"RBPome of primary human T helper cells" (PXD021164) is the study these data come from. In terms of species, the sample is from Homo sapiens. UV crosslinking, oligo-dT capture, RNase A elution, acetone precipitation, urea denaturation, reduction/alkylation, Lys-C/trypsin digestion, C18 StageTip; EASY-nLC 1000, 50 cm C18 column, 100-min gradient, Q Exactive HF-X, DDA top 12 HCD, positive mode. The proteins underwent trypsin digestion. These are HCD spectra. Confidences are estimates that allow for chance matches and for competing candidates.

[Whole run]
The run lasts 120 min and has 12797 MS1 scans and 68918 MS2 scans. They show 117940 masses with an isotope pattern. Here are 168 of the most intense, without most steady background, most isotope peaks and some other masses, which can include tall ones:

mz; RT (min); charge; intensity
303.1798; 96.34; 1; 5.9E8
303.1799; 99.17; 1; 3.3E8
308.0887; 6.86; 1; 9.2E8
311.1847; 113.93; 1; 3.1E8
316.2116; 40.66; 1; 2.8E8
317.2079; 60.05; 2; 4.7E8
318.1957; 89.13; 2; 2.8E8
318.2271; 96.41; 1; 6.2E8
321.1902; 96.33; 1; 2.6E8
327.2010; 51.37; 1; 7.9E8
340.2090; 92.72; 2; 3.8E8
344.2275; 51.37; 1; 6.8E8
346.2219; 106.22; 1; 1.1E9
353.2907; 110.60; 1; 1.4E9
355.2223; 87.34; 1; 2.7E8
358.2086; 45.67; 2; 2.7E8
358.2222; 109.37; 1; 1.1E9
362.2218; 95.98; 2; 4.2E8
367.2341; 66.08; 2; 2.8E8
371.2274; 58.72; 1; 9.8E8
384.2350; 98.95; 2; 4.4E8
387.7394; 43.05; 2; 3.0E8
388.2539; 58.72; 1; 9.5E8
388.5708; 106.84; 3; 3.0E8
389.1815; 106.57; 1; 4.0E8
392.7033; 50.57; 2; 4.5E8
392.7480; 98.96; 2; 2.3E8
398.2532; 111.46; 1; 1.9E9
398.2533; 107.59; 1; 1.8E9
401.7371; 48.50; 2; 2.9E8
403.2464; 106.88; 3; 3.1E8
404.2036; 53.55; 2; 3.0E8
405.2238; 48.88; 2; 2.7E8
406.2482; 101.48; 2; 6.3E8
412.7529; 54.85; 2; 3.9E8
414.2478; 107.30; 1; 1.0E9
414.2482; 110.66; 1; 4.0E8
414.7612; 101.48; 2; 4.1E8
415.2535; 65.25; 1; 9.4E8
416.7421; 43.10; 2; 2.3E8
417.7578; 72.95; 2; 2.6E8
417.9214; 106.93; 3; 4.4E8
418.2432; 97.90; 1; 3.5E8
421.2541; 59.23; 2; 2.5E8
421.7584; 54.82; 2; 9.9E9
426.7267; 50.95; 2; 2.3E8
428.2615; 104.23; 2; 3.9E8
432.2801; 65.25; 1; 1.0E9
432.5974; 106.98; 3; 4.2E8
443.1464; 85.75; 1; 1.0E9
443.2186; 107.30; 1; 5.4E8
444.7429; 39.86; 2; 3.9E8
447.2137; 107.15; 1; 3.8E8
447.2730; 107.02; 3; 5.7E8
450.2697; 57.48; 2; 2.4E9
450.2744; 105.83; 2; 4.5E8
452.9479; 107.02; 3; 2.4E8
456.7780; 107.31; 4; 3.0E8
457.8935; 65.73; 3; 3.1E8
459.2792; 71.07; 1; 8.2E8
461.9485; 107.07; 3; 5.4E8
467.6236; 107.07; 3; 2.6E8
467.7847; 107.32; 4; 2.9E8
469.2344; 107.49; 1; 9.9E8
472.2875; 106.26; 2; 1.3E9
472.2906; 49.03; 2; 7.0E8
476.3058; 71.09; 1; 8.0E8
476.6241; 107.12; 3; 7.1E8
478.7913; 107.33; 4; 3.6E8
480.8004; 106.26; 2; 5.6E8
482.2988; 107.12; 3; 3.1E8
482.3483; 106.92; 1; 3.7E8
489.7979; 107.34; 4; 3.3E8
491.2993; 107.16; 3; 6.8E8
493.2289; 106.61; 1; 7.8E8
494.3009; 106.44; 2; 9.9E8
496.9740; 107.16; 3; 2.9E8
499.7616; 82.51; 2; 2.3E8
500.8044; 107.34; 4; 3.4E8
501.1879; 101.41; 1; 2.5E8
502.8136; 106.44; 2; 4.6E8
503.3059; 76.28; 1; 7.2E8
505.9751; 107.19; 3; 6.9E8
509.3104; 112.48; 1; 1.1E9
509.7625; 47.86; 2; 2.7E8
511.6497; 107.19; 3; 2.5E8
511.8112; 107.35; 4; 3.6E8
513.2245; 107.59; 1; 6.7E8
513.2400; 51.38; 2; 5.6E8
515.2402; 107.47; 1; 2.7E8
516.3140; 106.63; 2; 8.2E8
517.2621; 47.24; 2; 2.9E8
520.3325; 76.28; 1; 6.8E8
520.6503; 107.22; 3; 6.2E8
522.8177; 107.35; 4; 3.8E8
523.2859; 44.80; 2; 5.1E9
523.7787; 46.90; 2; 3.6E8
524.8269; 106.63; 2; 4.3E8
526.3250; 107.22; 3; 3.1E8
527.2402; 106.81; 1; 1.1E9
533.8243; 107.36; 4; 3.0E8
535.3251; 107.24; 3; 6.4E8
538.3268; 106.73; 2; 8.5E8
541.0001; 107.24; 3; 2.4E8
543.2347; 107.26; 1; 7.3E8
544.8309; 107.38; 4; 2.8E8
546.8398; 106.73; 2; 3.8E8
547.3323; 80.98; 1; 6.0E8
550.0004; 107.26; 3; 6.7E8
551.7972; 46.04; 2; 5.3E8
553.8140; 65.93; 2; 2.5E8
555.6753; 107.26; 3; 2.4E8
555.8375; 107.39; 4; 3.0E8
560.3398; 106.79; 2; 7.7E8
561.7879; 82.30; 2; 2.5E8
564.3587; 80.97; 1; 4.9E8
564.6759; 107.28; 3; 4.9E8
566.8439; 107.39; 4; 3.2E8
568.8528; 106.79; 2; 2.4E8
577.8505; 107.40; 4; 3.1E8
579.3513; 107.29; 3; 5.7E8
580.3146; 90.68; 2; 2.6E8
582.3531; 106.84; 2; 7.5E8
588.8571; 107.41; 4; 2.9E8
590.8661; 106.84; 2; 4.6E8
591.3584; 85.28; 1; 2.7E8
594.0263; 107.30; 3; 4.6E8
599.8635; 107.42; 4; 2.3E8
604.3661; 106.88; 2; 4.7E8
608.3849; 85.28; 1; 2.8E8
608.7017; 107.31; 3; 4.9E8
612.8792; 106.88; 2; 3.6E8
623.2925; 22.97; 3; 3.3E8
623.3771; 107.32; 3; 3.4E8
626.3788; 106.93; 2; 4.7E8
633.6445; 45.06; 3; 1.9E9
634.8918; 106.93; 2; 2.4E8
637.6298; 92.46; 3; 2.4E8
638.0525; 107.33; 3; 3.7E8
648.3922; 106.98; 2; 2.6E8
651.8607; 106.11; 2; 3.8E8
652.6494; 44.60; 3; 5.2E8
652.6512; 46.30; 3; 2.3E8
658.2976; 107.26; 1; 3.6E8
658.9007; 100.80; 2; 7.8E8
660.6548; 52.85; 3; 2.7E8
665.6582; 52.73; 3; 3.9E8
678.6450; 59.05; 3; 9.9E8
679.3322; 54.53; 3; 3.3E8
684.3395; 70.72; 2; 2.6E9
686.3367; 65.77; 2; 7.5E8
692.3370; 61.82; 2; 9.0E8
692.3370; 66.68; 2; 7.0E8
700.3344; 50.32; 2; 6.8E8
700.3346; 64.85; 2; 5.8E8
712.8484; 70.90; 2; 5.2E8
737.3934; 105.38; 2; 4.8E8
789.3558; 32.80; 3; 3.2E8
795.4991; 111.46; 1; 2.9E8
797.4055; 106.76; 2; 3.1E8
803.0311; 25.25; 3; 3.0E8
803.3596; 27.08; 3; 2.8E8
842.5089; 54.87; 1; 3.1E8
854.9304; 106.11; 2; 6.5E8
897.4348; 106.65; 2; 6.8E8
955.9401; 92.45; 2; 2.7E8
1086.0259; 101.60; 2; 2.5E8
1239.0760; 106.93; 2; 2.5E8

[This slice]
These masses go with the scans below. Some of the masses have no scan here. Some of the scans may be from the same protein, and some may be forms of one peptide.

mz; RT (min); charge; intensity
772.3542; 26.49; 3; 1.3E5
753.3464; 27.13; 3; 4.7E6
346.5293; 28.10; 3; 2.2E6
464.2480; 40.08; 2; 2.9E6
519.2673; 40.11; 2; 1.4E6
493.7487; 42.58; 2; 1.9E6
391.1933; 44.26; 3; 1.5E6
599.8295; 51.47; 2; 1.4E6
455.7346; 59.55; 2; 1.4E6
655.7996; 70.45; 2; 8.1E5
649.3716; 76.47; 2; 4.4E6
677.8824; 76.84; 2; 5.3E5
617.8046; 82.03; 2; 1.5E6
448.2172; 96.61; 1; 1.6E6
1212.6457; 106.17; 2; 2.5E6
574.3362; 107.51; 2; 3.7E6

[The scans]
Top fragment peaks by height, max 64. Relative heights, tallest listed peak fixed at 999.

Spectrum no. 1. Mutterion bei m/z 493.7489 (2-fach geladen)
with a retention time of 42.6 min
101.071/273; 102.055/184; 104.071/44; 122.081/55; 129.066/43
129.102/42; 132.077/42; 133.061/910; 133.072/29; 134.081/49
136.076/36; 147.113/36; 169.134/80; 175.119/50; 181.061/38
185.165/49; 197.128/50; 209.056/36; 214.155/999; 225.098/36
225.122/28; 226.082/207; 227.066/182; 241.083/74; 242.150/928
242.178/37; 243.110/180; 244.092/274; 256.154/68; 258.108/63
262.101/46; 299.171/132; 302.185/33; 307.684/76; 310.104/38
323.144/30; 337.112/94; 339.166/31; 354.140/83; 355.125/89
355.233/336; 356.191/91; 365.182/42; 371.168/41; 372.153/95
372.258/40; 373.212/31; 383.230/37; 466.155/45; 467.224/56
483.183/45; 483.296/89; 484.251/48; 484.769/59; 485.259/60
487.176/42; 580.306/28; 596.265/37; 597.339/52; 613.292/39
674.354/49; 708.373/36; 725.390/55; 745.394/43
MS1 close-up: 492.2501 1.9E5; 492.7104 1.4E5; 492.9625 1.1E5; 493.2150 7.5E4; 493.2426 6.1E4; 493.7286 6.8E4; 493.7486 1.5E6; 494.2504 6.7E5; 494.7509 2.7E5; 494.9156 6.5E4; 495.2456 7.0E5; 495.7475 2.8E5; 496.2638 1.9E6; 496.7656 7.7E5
Sequence: [Carbamidomethyl]-AILQNQEN [strong]
From: DNA dC->dU-editing enzyme APOBEC-3G (APOBEC3G, Q9HC16)
Explained peaks:
- a1, 101.071
- imm(E), 102.055
- b1, 129.066
- y1, 133.061
- a2, 214.155
- b2, 242.150
- internal QN, 243.110
- y2-H2O, 244.092
- internal QE, 258.108
- y2, 262.101
- b3, 355.233
- internal LQN, 356.191
- internal QNQ, 371.168
- y3-H2O, 372.153
- b4, 483.296
- internal LQNQ, 484.251
- y4-NH3, 487.176
- b5-NH3, 580.306
- b5, 597.339
- b6-NH3, 708.373
- b6, 725.390

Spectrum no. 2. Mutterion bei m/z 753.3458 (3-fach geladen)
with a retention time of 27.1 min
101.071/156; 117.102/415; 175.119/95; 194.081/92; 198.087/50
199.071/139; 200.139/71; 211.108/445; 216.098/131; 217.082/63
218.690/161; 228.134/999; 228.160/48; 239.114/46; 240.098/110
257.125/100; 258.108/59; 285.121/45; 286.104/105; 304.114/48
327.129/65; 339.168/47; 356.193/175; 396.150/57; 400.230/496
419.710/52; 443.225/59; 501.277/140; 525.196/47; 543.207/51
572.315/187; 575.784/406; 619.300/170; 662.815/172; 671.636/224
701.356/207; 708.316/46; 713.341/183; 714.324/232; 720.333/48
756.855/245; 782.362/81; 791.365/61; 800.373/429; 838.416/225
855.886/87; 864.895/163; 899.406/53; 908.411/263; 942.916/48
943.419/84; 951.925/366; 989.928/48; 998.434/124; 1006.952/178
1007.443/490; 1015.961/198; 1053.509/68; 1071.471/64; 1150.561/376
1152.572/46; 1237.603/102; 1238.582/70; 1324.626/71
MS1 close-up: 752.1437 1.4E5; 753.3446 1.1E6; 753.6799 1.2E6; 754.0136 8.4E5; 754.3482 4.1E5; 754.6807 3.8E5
Sequence: VQQSSESSTSSPSQHEATPGAR [very strong]
From: Zinc finger CCCH domain-containing protein 11A (ZC3H11A, O75152) (or a close relative)
Explained peaks:
- imm(Q), 101.071
- y1, 175.119
- internal QS-H2O, 198.087
- internal SE-H2O, 199.071
- a2, 200.139
- b2-NH3, 211.108
- internal QS, 216.098
- internal SE, 217.082
- b2, 228.134
- internal QQ, 257.125
- internal SSE-H2O, 286.104
- internal SSE, 304.114
- b3-NH3, 339.168
- b3, 356.193
- y4, 400.230
- y8²⁺, 419.710
- b4, 443.225
- y5, 501.277
- y6, 572.315
- y11²⁺, 575.784
- y12²⁺, 619.300
- y13²⁺, 662.815
- y7, 701.356
- y14²⁺, 713.341
- y15²⁺, 756.855
- y16-H2O²⁺, 791.365
- y16²⁺, 800.373
- y8, 838.416
- y17-H2O²⁺, 855.886
- y17²⁺, 864.895
- y18-H2O²⁺, 899.406
- y18²⁺, 908.411
- y19-H2O²⁺, 942.916
- y19-NH3²⁺, 943.419
- y19²⁺, 951.925
- b20-NH3²⁺, 998.434
- b20²⁺, 1006.952
- y20-NH3²⁺, 1007.443
- y20²⁺, 1015.961
- y10, 1053.509
- y21-NH3²⁺, 1071.471
- y11, 1150.561
- y12, 1237.603
- y13, 1324.626

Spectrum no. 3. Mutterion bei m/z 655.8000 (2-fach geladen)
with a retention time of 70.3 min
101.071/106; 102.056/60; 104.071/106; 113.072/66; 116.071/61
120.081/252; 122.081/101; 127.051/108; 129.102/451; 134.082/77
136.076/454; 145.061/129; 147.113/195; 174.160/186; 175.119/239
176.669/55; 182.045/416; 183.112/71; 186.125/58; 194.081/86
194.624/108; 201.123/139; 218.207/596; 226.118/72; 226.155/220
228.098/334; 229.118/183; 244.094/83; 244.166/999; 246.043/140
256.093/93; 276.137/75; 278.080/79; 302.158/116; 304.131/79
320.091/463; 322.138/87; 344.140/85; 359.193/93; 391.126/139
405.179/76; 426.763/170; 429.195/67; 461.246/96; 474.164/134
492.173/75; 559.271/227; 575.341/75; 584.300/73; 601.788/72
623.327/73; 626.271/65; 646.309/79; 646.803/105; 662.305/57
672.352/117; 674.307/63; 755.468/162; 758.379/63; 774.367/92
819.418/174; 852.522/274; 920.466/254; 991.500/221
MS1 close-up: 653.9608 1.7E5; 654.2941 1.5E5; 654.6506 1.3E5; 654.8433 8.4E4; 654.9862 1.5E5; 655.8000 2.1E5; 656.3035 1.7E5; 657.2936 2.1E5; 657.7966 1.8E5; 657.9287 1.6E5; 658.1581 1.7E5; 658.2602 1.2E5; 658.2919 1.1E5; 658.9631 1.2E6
Sequence: [Carbamidomethyl]-DM[Oxidation]ATFLAEDPK [moderate]; D[Carbamidomethyl]M[Oxidation]ATFLAEDPK [very weak]
From: DNA dC->dU-editing enzyme APOBEC-3G (APOBEC3G, Q9HC16)
Explained peaks (first sequence):
- imm(E), 102.056
- imm(F), 120.081
- y1-H2O, 129.102
- a1, 145.061
- y1, 147.113
- y2-H2O, 226.155
- y2, 244.166
- b2-CH4SO, 256.093
- b2, 320.091
- y3, 359.193
- b3, 391.126
- internal LAED, 429.195
- b4-H2O, 474.164
- b4, 492.173
- y5, 559.271
- precursor-H2O²⁺, 646.803
- y6, 672.352
- y7, 819.418
- y8, 920.466
- y9, 991.500

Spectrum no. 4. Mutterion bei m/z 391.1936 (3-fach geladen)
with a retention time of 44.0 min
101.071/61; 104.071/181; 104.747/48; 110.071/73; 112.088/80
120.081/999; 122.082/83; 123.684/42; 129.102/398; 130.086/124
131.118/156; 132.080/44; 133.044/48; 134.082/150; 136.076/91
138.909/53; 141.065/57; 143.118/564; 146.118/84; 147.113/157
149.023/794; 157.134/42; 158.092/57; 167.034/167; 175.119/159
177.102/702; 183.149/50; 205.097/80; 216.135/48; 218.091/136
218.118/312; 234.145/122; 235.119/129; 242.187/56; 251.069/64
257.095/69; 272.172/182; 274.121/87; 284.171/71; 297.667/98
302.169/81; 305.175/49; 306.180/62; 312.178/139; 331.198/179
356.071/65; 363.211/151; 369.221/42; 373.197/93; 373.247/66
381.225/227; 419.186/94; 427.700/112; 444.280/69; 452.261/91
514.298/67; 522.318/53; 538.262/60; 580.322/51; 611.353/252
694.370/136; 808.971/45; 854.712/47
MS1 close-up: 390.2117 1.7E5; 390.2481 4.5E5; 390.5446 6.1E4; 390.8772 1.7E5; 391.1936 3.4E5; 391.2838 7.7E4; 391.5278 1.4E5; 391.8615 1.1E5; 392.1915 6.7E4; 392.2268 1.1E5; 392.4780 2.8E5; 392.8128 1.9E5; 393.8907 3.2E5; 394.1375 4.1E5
Sequence: GFLC[Carbamidomethyl]NQAPHK [very strong]
From: DNA dC->dU-editing enzyme APOBEC-3G (APOBEC3G, Q9HC16)
Explained peaks:
- imm(Q), 101.071
- imm(H), 110.071
- imm(F), 120.081
- y1-H2O, 129.102
- y1-NH3, 130.086
- imm(C(cam)), 133.044
- y1, 147.113
- a2, 177.102
- b2, 205.097
- y4-NH3²⁺, 218.118
- y2, 284.171
- y3-H2O, 363.211
- y3, 381.225
- y7-NH3²⁺, 419.186
- y7²⁺, 427.700
- y4, 452.261
- y5, 580.322
- y6, 694.370

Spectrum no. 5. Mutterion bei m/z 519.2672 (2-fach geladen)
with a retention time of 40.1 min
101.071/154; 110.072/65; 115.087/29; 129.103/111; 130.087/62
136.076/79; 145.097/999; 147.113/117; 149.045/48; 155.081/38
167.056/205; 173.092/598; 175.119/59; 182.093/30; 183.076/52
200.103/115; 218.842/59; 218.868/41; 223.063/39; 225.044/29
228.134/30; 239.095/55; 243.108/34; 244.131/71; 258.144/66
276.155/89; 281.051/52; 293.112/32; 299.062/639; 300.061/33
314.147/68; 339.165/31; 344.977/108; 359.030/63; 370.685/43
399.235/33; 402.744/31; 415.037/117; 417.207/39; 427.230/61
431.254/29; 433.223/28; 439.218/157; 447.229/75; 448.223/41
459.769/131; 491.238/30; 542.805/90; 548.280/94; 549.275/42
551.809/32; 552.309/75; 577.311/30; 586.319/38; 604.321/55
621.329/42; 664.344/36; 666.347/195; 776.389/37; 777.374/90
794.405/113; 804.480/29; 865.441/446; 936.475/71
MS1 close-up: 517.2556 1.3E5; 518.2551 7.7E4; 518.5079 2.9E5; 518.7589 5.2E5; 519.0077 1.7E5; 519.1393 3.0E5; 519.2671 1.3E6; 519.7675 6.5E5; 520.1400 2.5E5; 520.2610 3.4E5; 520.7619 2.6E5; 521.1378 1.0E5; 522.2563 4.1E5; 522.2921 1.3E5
Sequence: TAAQNLYEK [very strong]
From: Apolipoprotein C-II (APOC2, P02655)
Explained peaks:
- imm(Q), 101.071
- y1-H2O, 129.103
- y1-NH3, 130.087
- imm(Y), 136.076
- a2, 145.097
- y1, 147.113
- b2-H2O, 155.081
- b2, 173.092
- internal AQ, 200.103
- internal NL, 228.134
- internal QN, 243.108
- b3, 244.131
- y2-H2O, 258.144
- y2, 276.155
- internal YE, 293.112
- internal AQN, 314.147
- internal AQNL, 427.230
- y7²⁺, 433.223
- y3, 439.218
- y5, 666.347
- y6-H2O, 776.389
- y6-NH3, 777.374
- y6, 794.405
- y7, 865.441
- y8, 936.475

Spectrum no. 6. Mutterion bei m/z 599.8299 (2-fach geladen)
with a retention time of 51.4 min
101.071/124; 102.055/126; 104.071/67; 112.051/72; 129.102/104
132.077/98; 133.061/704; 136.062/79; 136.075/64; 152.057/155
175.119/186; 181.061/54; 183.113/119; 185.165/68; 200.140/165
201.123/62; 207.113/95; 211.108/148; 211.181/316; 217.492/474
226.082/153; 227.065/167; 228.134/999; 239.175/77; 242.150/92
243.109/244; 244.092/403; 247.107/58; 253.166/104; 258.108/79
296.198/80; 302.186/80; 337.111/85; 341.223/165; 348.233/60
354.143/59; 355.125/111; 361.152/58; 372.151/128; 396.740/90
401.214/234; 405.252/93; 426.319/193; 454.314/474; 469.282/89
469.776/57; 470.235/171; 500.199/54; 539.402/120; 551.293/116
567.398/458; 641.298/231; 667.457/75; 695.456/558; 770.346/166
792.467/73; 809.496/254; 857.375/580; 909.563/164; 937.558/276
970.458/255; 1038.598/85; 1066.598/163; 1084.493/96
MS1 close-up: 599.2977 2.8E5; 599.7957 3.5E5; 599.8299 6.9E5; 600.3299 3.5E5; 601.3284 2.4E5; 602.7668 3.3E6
Against scan 1, the neutral mass is about 212.16 Da heavier. The peaks in common include scan 1's y1. Moved by the same mass: that scan's b2 to 454.314 (b4 here), b3 to 567.398 (b5 here), b4 to 695.456 (b6 here), b5 to 809.496 (b7 here), b6 to 937.558 (b8 here).
Sequence: LRAILQNQEN [very strong]
From: DNA dC->dU-editing enzyme APOBEC-3G (APOBEC3G, Q9HC16)
Explained peaks:
- imm(Q), 101.071
- imm(E), 102.055
- y1, 133.061
- y2-H2O, 244.092
- b2-NH3, 253.166
- b6²⁺, 348.233
- y3-H2O, 372.151
- b7-NH3²⁺, 396.740
- b7²⁺, 405.252
- a4, 426.319
- b4, 454.314
- b8²⁺, 469.282
- a5, 539.402
- b5, 567.398
- a6, 667.457
- b6, 695.456
- b7-NH3, 792.467
- b7, 809.496
- a8, 909.563
- b8, 937.558
- b9, 1066.598

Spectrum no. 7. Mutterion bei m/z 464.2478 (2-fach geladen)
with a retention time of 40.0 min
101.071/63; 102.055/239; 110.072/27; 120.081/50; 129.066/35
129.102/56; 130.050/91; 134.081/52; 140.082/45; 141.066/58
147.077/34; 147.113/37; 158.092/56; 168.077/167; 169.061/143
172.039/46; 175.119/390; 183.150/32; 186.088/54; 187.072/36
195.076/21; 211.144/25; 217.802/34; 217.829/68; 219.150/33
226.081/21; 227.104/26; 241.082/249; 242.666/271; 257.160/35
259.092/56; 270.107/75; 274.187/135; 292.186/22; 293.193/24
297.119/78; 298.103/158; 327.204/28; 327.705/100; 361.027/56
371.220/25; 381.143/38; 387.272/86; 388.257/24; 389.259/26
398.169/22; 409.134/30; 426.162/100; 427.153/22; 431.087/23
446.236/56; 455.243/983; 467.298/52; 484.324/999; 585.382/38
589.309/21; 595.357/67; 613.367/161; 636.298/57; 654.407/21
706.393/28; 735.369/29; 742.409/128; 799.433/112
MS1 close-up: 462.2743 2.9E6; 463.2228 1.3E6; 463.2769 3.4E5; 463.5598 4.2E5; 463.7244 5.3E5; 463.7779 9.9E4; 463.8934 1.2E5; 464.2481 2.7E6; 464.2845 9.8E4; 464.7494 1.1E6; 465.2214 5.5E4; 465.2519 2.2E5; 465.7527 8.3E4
Sequence: QGEEPLVR [very strong]
From: Zinc finger CCCH domain-containing protein 11A (ZC3H11A, O75152) (or a close relative)
Explained peaks:
- a1, 101.071
- imm(E), 102.055
- a2, 158.092
- b2-H2O, 168.077
- b2-NH3, 169.061
- y1, 175.119
- internal PL-CO, 183.150
- b2, 186.088
- internal GE, 187.072
- internal PL, 211.144
- internal EP, 227.104
- internal EE-H2O, 241.082
- y4²⁺, 242.666
- y2-NH3, 257.160
- internal EE, 259.092
- y2, 274.187
- b3-H2O, 297.119
- b3-NH3, 298.103
- y3, 387.272
- b4-H2O, 426.162
- precursor-H2O²⁺, 455.243
- y4-NH3, 467.298
- y4, 484.324
- y5-H2O, 595.357
- y5, 613.367
- b6-H2O, 636.298
- b7-H2O, 735.369
- y6, 742.409
- y7, 799.433

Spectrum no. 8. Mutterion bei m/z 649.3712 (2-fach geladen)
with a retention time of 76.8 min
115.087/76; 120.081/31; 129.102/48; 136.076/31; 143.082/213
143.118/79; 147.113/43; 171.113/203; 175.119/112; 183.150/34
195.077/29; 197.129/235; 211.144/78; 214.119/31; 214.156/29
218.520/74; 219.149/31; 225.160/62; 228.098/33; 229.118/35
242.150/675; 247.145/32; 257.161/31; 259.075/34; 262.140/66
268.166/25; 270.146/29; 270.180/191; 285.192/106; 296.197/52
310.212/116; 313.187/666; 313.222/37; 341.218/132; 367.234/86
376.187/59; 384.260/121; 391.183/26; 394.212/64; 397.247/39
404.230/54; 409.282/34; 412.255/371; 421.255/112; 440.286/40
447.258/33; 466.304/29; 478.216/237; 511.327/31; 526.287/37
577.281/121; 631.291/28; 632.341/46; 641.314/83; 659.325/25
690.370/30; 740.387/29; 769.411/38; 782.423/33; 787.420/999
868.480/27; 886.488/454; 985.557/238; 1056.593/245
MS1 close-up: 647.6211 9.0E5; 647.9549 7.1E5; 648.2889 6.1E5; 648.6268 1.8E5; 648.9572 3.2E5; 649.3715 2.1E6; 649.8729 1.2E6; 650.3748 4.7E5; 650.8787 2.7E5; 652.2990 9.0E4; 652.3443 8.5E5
Sequence: AAVAVVPLVSEDK [very strong]
From: Zinc finger CCCH domain-containing protein 11A (ZC3H11A, O75152)
Explained peaks:
- a2, 115.087
- y1-H2O, 129.102
- b2, 143.082
- internal AV-CO, 143.118
- y1, 147.113
- internal AV, 171.113
- internal PL-CO, 183.150
- internal VP, 197.129
- internal PL, 211.144
- a3, 214.156
- b3, 242.150
- y2, 262.140
- internal VAV, 270.180
- a4, 285.192
- internal VVP, 296.197
- internal VPL, 310.212
- b4, 313.187
- internal AVAV, 341.218
- internal AVVP, 367.234
- a5, 384.260
- y3, 391.183
- y7²⁺, 394.212
- internal PLVS, 397.247
- internal VVPL, 409.282
- b5, 412.255
- y4, 478.216
- b6, 511.327
- internal PLVSE, 526.287
- y5, 577.281
- internal PLVSED, 641.314
- y6, 690.370
- y7-H2O, 769.411
- y7, 787.420
- y8-H2O, 868.480
- y8, 886.488
- y9, 985.557
- y10, 1056.593

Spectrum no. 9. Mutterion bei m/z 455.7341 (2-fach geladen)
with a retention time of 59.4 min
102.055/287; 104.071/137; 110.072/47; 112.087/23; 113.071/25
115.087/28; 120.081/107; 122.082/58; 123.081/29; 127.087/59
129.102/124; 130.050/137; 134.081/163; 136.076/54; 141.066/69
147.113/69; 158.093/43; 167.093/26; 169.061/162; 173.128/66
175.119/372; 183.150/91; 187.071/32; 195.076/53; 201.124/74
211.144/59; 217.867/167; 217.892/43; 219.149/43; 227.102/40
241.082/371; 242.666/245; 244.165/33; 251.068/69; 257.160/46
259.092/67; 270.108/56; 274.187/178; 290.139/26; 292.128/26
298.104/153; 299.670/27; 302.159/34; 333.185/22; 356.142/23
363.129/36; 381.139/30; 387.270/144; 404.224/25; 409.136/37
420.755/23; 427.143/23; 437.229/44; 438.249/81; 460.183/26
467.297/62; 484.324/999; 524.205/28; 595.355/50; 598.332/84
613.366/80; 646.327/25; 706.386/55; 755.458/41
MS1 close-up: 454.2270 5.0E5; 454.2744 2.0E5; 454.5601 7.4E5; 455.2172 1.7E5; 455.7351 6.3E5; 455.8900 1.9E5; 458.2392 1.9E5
Compared with scan 7, this peptide measures about 17.03 Da lighter. Recurring here: that scan's y1, y2, y3, y4, y4²⁺ and y5. Moved by the same mass: that scan's b2 to 169.061.
Sequence: [Gln->pyro-Glu]-QGEEPLVR [very strong]
From: Zinc finger CCCH domain-containing protein 11A (ZC3H11A, O75152) (or a close relative)
Explained peaks:
- imm(E), 102.055
- imm(R-NH3), 112.087
- a2, 141.066
- y1-NH3, 158.093
- b2, 169.061
- y1, 175.119
- internal PL-CO, 183.150
- internal GE, 187.071
- internal PL, 211.144
- internal EP, 227.102
- internal EE-H2O, 241.082
- y4²⁺, 242.666
- y2-NH3, 257.160
- internal EE, 259.092
- a3, 270.108
- y2, 274.187
- b3, 298.104
- internal EEP, 356.142
- y3, 387.270
- b4-H2O, 409.136
- b4, 427.143
- y4-NH3, 467.297
- y4, 484.324
- y5-H2O, 595.355
- y5, 613.366

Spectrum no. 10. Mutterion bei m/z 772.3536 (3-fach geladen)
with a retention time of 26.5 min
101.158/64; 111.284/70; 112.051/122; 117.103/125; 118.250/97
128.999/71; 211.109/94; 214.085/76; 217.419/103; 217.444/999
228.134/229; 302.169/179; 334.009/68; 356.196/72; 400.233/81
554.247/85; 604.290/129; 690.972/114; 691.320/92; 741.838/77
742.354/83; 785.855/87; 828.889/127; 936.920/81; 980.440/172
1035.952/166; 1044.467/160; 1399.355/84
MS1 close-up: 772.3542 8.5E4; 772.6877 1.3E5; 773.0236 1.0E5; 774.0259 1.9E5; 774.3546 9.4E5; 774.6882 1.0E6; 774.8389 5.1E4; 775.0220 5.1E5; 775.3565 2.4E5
Sequence: VQQSSESSTSSPSQH[Carbamidomethyl]EATPGAR [very weak]; VQQSSESSTSSPSQHE[Carbamidomethyl]ATPGAR [very weak]
From: Zinc finger CCCH domain-containing protein 11A (ZC3H11A, O75152) (or a close relative), if the peptide is right
Explained peaks (first sequence):
- b2-NH3, 211.109
- b2, 228.134
- b3, 356.196
- y4, 400.233
- y11²⁺, 604.290
- y13²⁺, 691.320
- y14²⁺, 741.838
- y16²⁺, 828.889
- y18²⁺, 936.920
- y19²⁺, 980.440
- y20-NH3²⁺, 1035.952
- y20²⁺, 1044.467

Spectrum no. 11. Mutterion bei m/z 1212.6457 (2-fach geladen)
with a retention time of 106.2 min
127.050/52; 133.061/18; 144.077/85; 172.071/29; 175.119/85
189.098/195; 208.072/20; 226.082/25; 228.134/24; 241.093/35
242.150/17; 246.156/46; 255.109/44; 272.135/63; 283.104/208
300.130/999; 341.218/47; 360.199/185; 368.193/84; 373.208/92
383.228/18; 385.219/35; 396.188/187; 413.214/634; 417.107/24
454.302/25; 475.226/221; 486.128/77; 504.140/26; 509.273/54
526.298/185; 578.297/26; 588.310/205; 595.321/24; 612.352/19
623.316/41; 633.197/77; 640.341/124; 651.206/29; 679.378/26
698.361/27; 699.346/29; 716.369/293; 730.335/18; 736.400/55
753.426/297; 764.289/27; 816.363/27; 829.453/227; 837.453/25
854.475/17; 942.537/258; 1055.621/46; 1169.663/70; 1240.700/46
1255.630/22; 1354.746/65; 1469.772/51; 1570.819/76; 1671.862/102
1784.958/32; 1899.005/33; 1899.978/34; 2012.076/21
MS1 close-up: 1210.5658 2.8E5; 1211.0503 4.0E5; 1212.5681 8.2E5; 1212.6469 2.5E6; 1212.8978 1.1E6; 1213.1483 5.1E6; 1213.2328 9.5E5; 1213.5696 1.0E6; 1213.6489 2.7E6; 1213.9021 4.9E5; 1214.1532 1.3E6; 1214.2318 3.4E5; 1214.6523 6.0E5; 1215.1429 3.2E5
Sequence: [Carbamidomethyl]-NQILNLTTDNANILLQIDNAR [moderate]
From: Keratin, type I cytoskeletal 10 (KRT10, P13645) (or a close relative), a common contaminant, if the peptide is right
Explained peaks:
- a1, 144.077
- b1, 172.071
- y1, 175.119
- internal LN, 228.134
- internal QI, 242.150
- y2, 246.156
- a2, 272.135
- b2-NH3, 283.104
- b2, 300.130
- internal ILN, 341.218
- y3, 360.199
- a3, 385.219
- b3-NH3, 396.188
- b3, 413.214
- internal ILNL, 454.302
- y4, 475.226
- b4-NH3, 509.273
- b4, 526.298
- y5, 588.310
- b5-NH3, 623.316
- b5, 640.341
- y6-H2O, 698.361
- y6-NH3, 699.346
- y6, 716.369
- b6-NH3, 736.400
- b6, 753.426
- y7, 829.453
- b7-NH3, 837.453
- b7, 854.475
- y8, 942.537
- y9, 1055.621
- y10, 1169.663
- y11, 1240.700
- b11, 1255.630
- y12, 1354.746
- y13, 1469.772
- y14, 1570.819
- y15, 1671.862
- y16, 1784.958
- y17, 1899.005
- y18, 2012.076

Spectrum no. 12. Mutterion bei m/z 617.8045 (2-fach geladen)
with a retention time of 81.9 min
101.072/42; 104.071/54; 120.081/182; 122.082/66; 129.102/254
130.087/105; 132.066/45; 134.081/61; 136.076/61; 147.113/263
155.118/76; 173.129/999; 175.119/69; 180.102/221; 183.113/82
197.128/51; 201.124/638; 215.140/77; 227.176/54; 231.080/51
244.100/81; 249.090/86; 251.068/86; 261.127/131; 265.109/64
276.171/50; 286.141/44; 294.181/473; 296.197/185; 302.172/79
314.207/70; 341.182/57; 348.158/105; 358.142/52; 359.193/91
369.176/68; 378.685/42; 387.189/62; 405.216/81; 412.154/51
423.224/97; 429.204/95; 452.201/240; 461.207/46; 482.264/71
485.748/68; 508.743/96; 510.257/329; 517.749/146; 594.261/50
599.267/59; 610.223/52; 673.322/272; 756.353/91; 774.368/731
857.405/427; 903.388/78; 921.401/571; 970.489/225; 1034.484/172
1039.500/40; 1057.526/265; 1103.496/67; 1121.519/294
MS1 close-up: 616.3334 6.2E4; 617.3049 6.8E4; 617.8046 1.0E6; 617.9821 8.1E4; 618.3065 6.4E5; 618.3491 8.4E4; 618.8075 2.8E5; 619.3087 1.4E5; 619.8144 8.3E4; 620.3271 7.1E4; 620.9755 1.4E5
Sequence: ISIM[Oxidation]TYSEFK [very strong]
From: DNA dC->dU-editing enzyme APOBEC-3G (APOBEC3G, Q9HC16)
Explained peaks:
- imm(F), 120.081
- y1-H2O, 129.102
- y1-NH3, 130.087
- imm(Y), 136.076
- y1, 147.113
- a2, 173.129
- b2-H2O, 183.113
- b2, 201.124
- internal M[Oxidation]T-H2O, 231.080
- internal M[Oxidation]T, 249.090
- internal IM[Oxidation], 261.127
- y2-H2O, 276.171
- y2, 294.181
- b3-H2O, 296.197
- b3, 314.207
- internal SIM[Oxidation], 348.158
- y6-H2O²⁺, 378.685
- y3-H2O, 405.216
- internal M[Oxidation]TY, 412.154
- y3, 423.224
- y7-CH4SO²⁺, 429.204
- y7-H2O²⁺, 452.201
- y7²⁺, 461.207
- y8-CH4SO²⁺, 485.748
- y8-H2O²⁺, 508.743
- y4, 510.257
- y8²⁺, 517.749
- y5, 673.322
- y6-H2O, 756.353
- y6, 774.368
- y7-CH4SO, 857.405
- y7-H2O, 903.388
- y7, 921.401
- y8-CH4SO, 970.489
- y8, 1034.484
- y9-CH4SO, 1057.526
- y9, 1121.519

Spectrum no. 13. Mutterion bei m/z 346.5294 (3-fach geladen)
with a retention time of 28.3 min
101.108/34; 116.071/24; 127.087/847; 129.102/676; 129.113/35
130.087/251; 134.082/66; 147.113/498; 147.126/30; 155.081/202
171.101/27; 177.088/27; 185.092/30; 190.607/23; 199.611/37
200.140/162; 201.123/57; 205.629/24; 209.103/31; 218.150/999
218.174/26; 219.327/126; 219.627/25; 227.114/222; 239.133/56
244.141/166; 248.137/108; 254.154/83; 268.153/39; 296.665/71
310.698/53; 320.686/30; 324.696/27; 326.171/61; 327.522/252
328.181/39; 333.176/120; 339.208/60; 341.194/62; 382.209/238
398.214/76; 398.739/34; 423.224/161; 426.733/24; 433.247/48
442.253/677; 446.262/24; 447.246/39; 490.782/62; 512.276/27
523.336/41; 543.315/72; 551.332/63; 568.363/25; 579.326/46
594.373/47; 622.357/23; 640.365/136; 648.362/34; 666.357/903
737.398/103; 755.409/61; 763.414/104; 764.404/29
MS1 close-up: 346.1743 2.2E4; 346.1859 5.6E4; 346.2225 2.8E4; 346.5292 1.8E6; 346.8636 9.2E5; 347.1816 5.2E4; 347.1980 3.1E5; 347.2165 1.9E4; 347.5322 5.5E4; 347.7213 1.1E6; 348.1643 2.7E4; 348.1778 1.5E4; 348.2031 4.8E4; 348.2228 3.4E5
Sequence: GPSRPPLDAK [very strong]
From: DNA dC->dU-editing enzyme APOBEC-3G (APOBEC3G, Q9HC16)
Explained peaks:
- imm(K), 101.108
- a2, 127.087
- y1-H2O, 129.102
- imm(R), 129.113
- y1-NH3, 130.087
- y1, 147.113
- b2, 155.081
- internal PS, 185.092
- b4-H2O²⁺, 190.607
- b4²⁺, 199.611
- y2-H2O, 200.140
- y2-NH3, 201.123
- y2, 218.150
- b5-H2O²⁺, 239.133
- internal SR, 244.141
- b5²⁺, 248.137
- b6²⁺, 296.665
- y6²⁺, 320.686
- internal PLD, 326.171
- y9³⁺, 327.522
- y3, 333.176
- internal PSR, 341.194
- b4, 398.214
- y7²⁺, 398.739
- internal PPLD, 423.224
- y8-H2O²⁺, 433.247
- y8²⁺, 442.253
- y4, 446.262
- y9²⁺, 490.782
- y5, 543.315
- y6-H2O, 622.357
- y6, 640.365

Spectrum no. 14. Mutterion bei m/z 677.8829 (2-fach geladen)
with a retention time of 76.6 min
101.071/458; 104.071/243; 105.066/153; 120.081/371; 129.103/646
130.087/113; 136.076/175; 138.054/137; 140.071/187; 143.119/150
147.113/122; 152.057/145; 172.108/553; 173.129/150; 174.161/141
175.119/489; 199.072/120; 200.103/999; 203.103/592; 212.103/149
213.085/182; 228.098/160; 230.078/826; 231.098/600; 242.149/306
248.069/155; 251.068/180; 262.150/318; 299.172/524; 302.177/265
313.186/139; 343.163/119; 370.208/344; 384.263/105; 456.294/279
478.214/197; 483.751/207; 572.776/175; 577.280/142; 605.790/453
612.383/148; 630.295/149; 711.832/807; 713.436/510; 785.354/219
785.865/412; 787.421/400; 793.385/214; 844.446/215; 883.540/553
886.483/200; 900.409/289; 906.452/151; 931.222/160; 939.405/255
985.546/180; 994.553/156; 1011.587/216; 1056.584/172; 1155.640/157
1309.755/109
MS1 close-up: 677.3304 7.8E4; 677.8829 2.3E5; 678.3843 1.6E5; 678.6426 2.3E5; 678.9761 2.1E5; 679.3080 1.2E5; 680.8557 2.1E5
Compared with scan 8, the neutral mass is about 57.02 Da heavier. The peaks in common include that scan's y1, y4, y5, y7, y8, y9 and y10. Shifted by that mass: scan 8's b2 to 200.103, b3 to 299.172, b4 to 370.208.
Sequence: [Carbamidomethyl]-AAVAVVPLVSEDK [moderate]
From: Zinc finger CCCH domain-containing protein 11A (ZC3H11A, O75152), if the peptide is right
Explained peaks:
- a1, 101.071
- y1-H2O, 129.103
- y1-NH3, 130.087
- y1, 147.113
- a2, 172.108
- b2, 200.103
- internal AVA, 242.149
- b3, 299.172
- b4, 370.208
- y4, 478.214
- y5, 577.280
- y7, 787.421
- y8, 886.483
- y9, 985.546
- y10, 1056.584
- y11, 1155.640

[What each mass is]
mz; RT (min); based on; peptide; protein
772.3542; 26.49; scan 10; VQQSSESSTSSPSQH[Carbamidomethyl]EATPGAR (only a guess); ZC3H11A (or a close relative), if the peptide is right
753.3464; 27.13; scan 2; VQQSSESSTSSPSQHEATPGAR; ZC3H11A (or a close relative)
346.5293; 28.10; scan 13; GPSRPPLDAK; APOBEC3G
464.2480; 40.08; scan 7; QGEEPLVR; ZC3H11A (or a close relative)
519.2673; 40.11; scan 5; TAAQNLYEK; APOC2
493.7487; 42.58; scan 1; [Carbamidomethyl]-AILQNQEN; APOBEC3G
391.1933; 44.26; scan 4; GFLC[Carbamidomethyl]NQAPHK; APOBEC3G
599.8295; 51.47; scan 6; LRAILQNQEN; APOBEC3G
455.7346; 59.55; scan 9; [Gln->pyro-Glu]-QGEEPLVR; ZC3H11A (or a close relative)
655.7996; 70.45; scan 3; [Carbamidomethyl]-DM[Oxidation]ATFLAEDPK (site uncertain); APOBEC3G
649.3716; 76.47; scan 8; AAVAVVPLVSEDK; ZC3H11A
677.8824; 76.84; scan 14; [Carbamidomethyl]-AAVAVVPLVSEDK (uncertain); ZC3H11A, if the peptide is right
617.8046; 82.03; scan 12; ISIM[Oxidation]TYSEFK; APOBEC3G
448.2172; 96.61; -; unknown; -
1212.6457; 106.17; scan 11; [Carbamidomethyl]-NQILNLTTDNANILLQIDNAR (uncertain); KRT10 (or a close relative), a contaminant, if the peptide is right
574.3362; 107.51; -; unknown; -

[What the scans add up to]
- Scans 1, 3, 4, 6, 12 and 13: 6 peptides of DNA dC->dU-editing enzyme APOBEC-3G (APOBEC3G, Q9HC16). These scans cover residues 43-52, 103-113, 240-249, 335-344 and 375-384 of its 384 residues.
- Scans 2, 7, 8 and 9: 3 peptides of Zinc finger CCCH domain-containing protein 11A (ZC3H11A, O75152). These scans cover residues 270-277, 485-506 and 700-712 of its 810 residues. 2 of the peptides could also come from a close relative. Scans 10 and 14 may belong here too.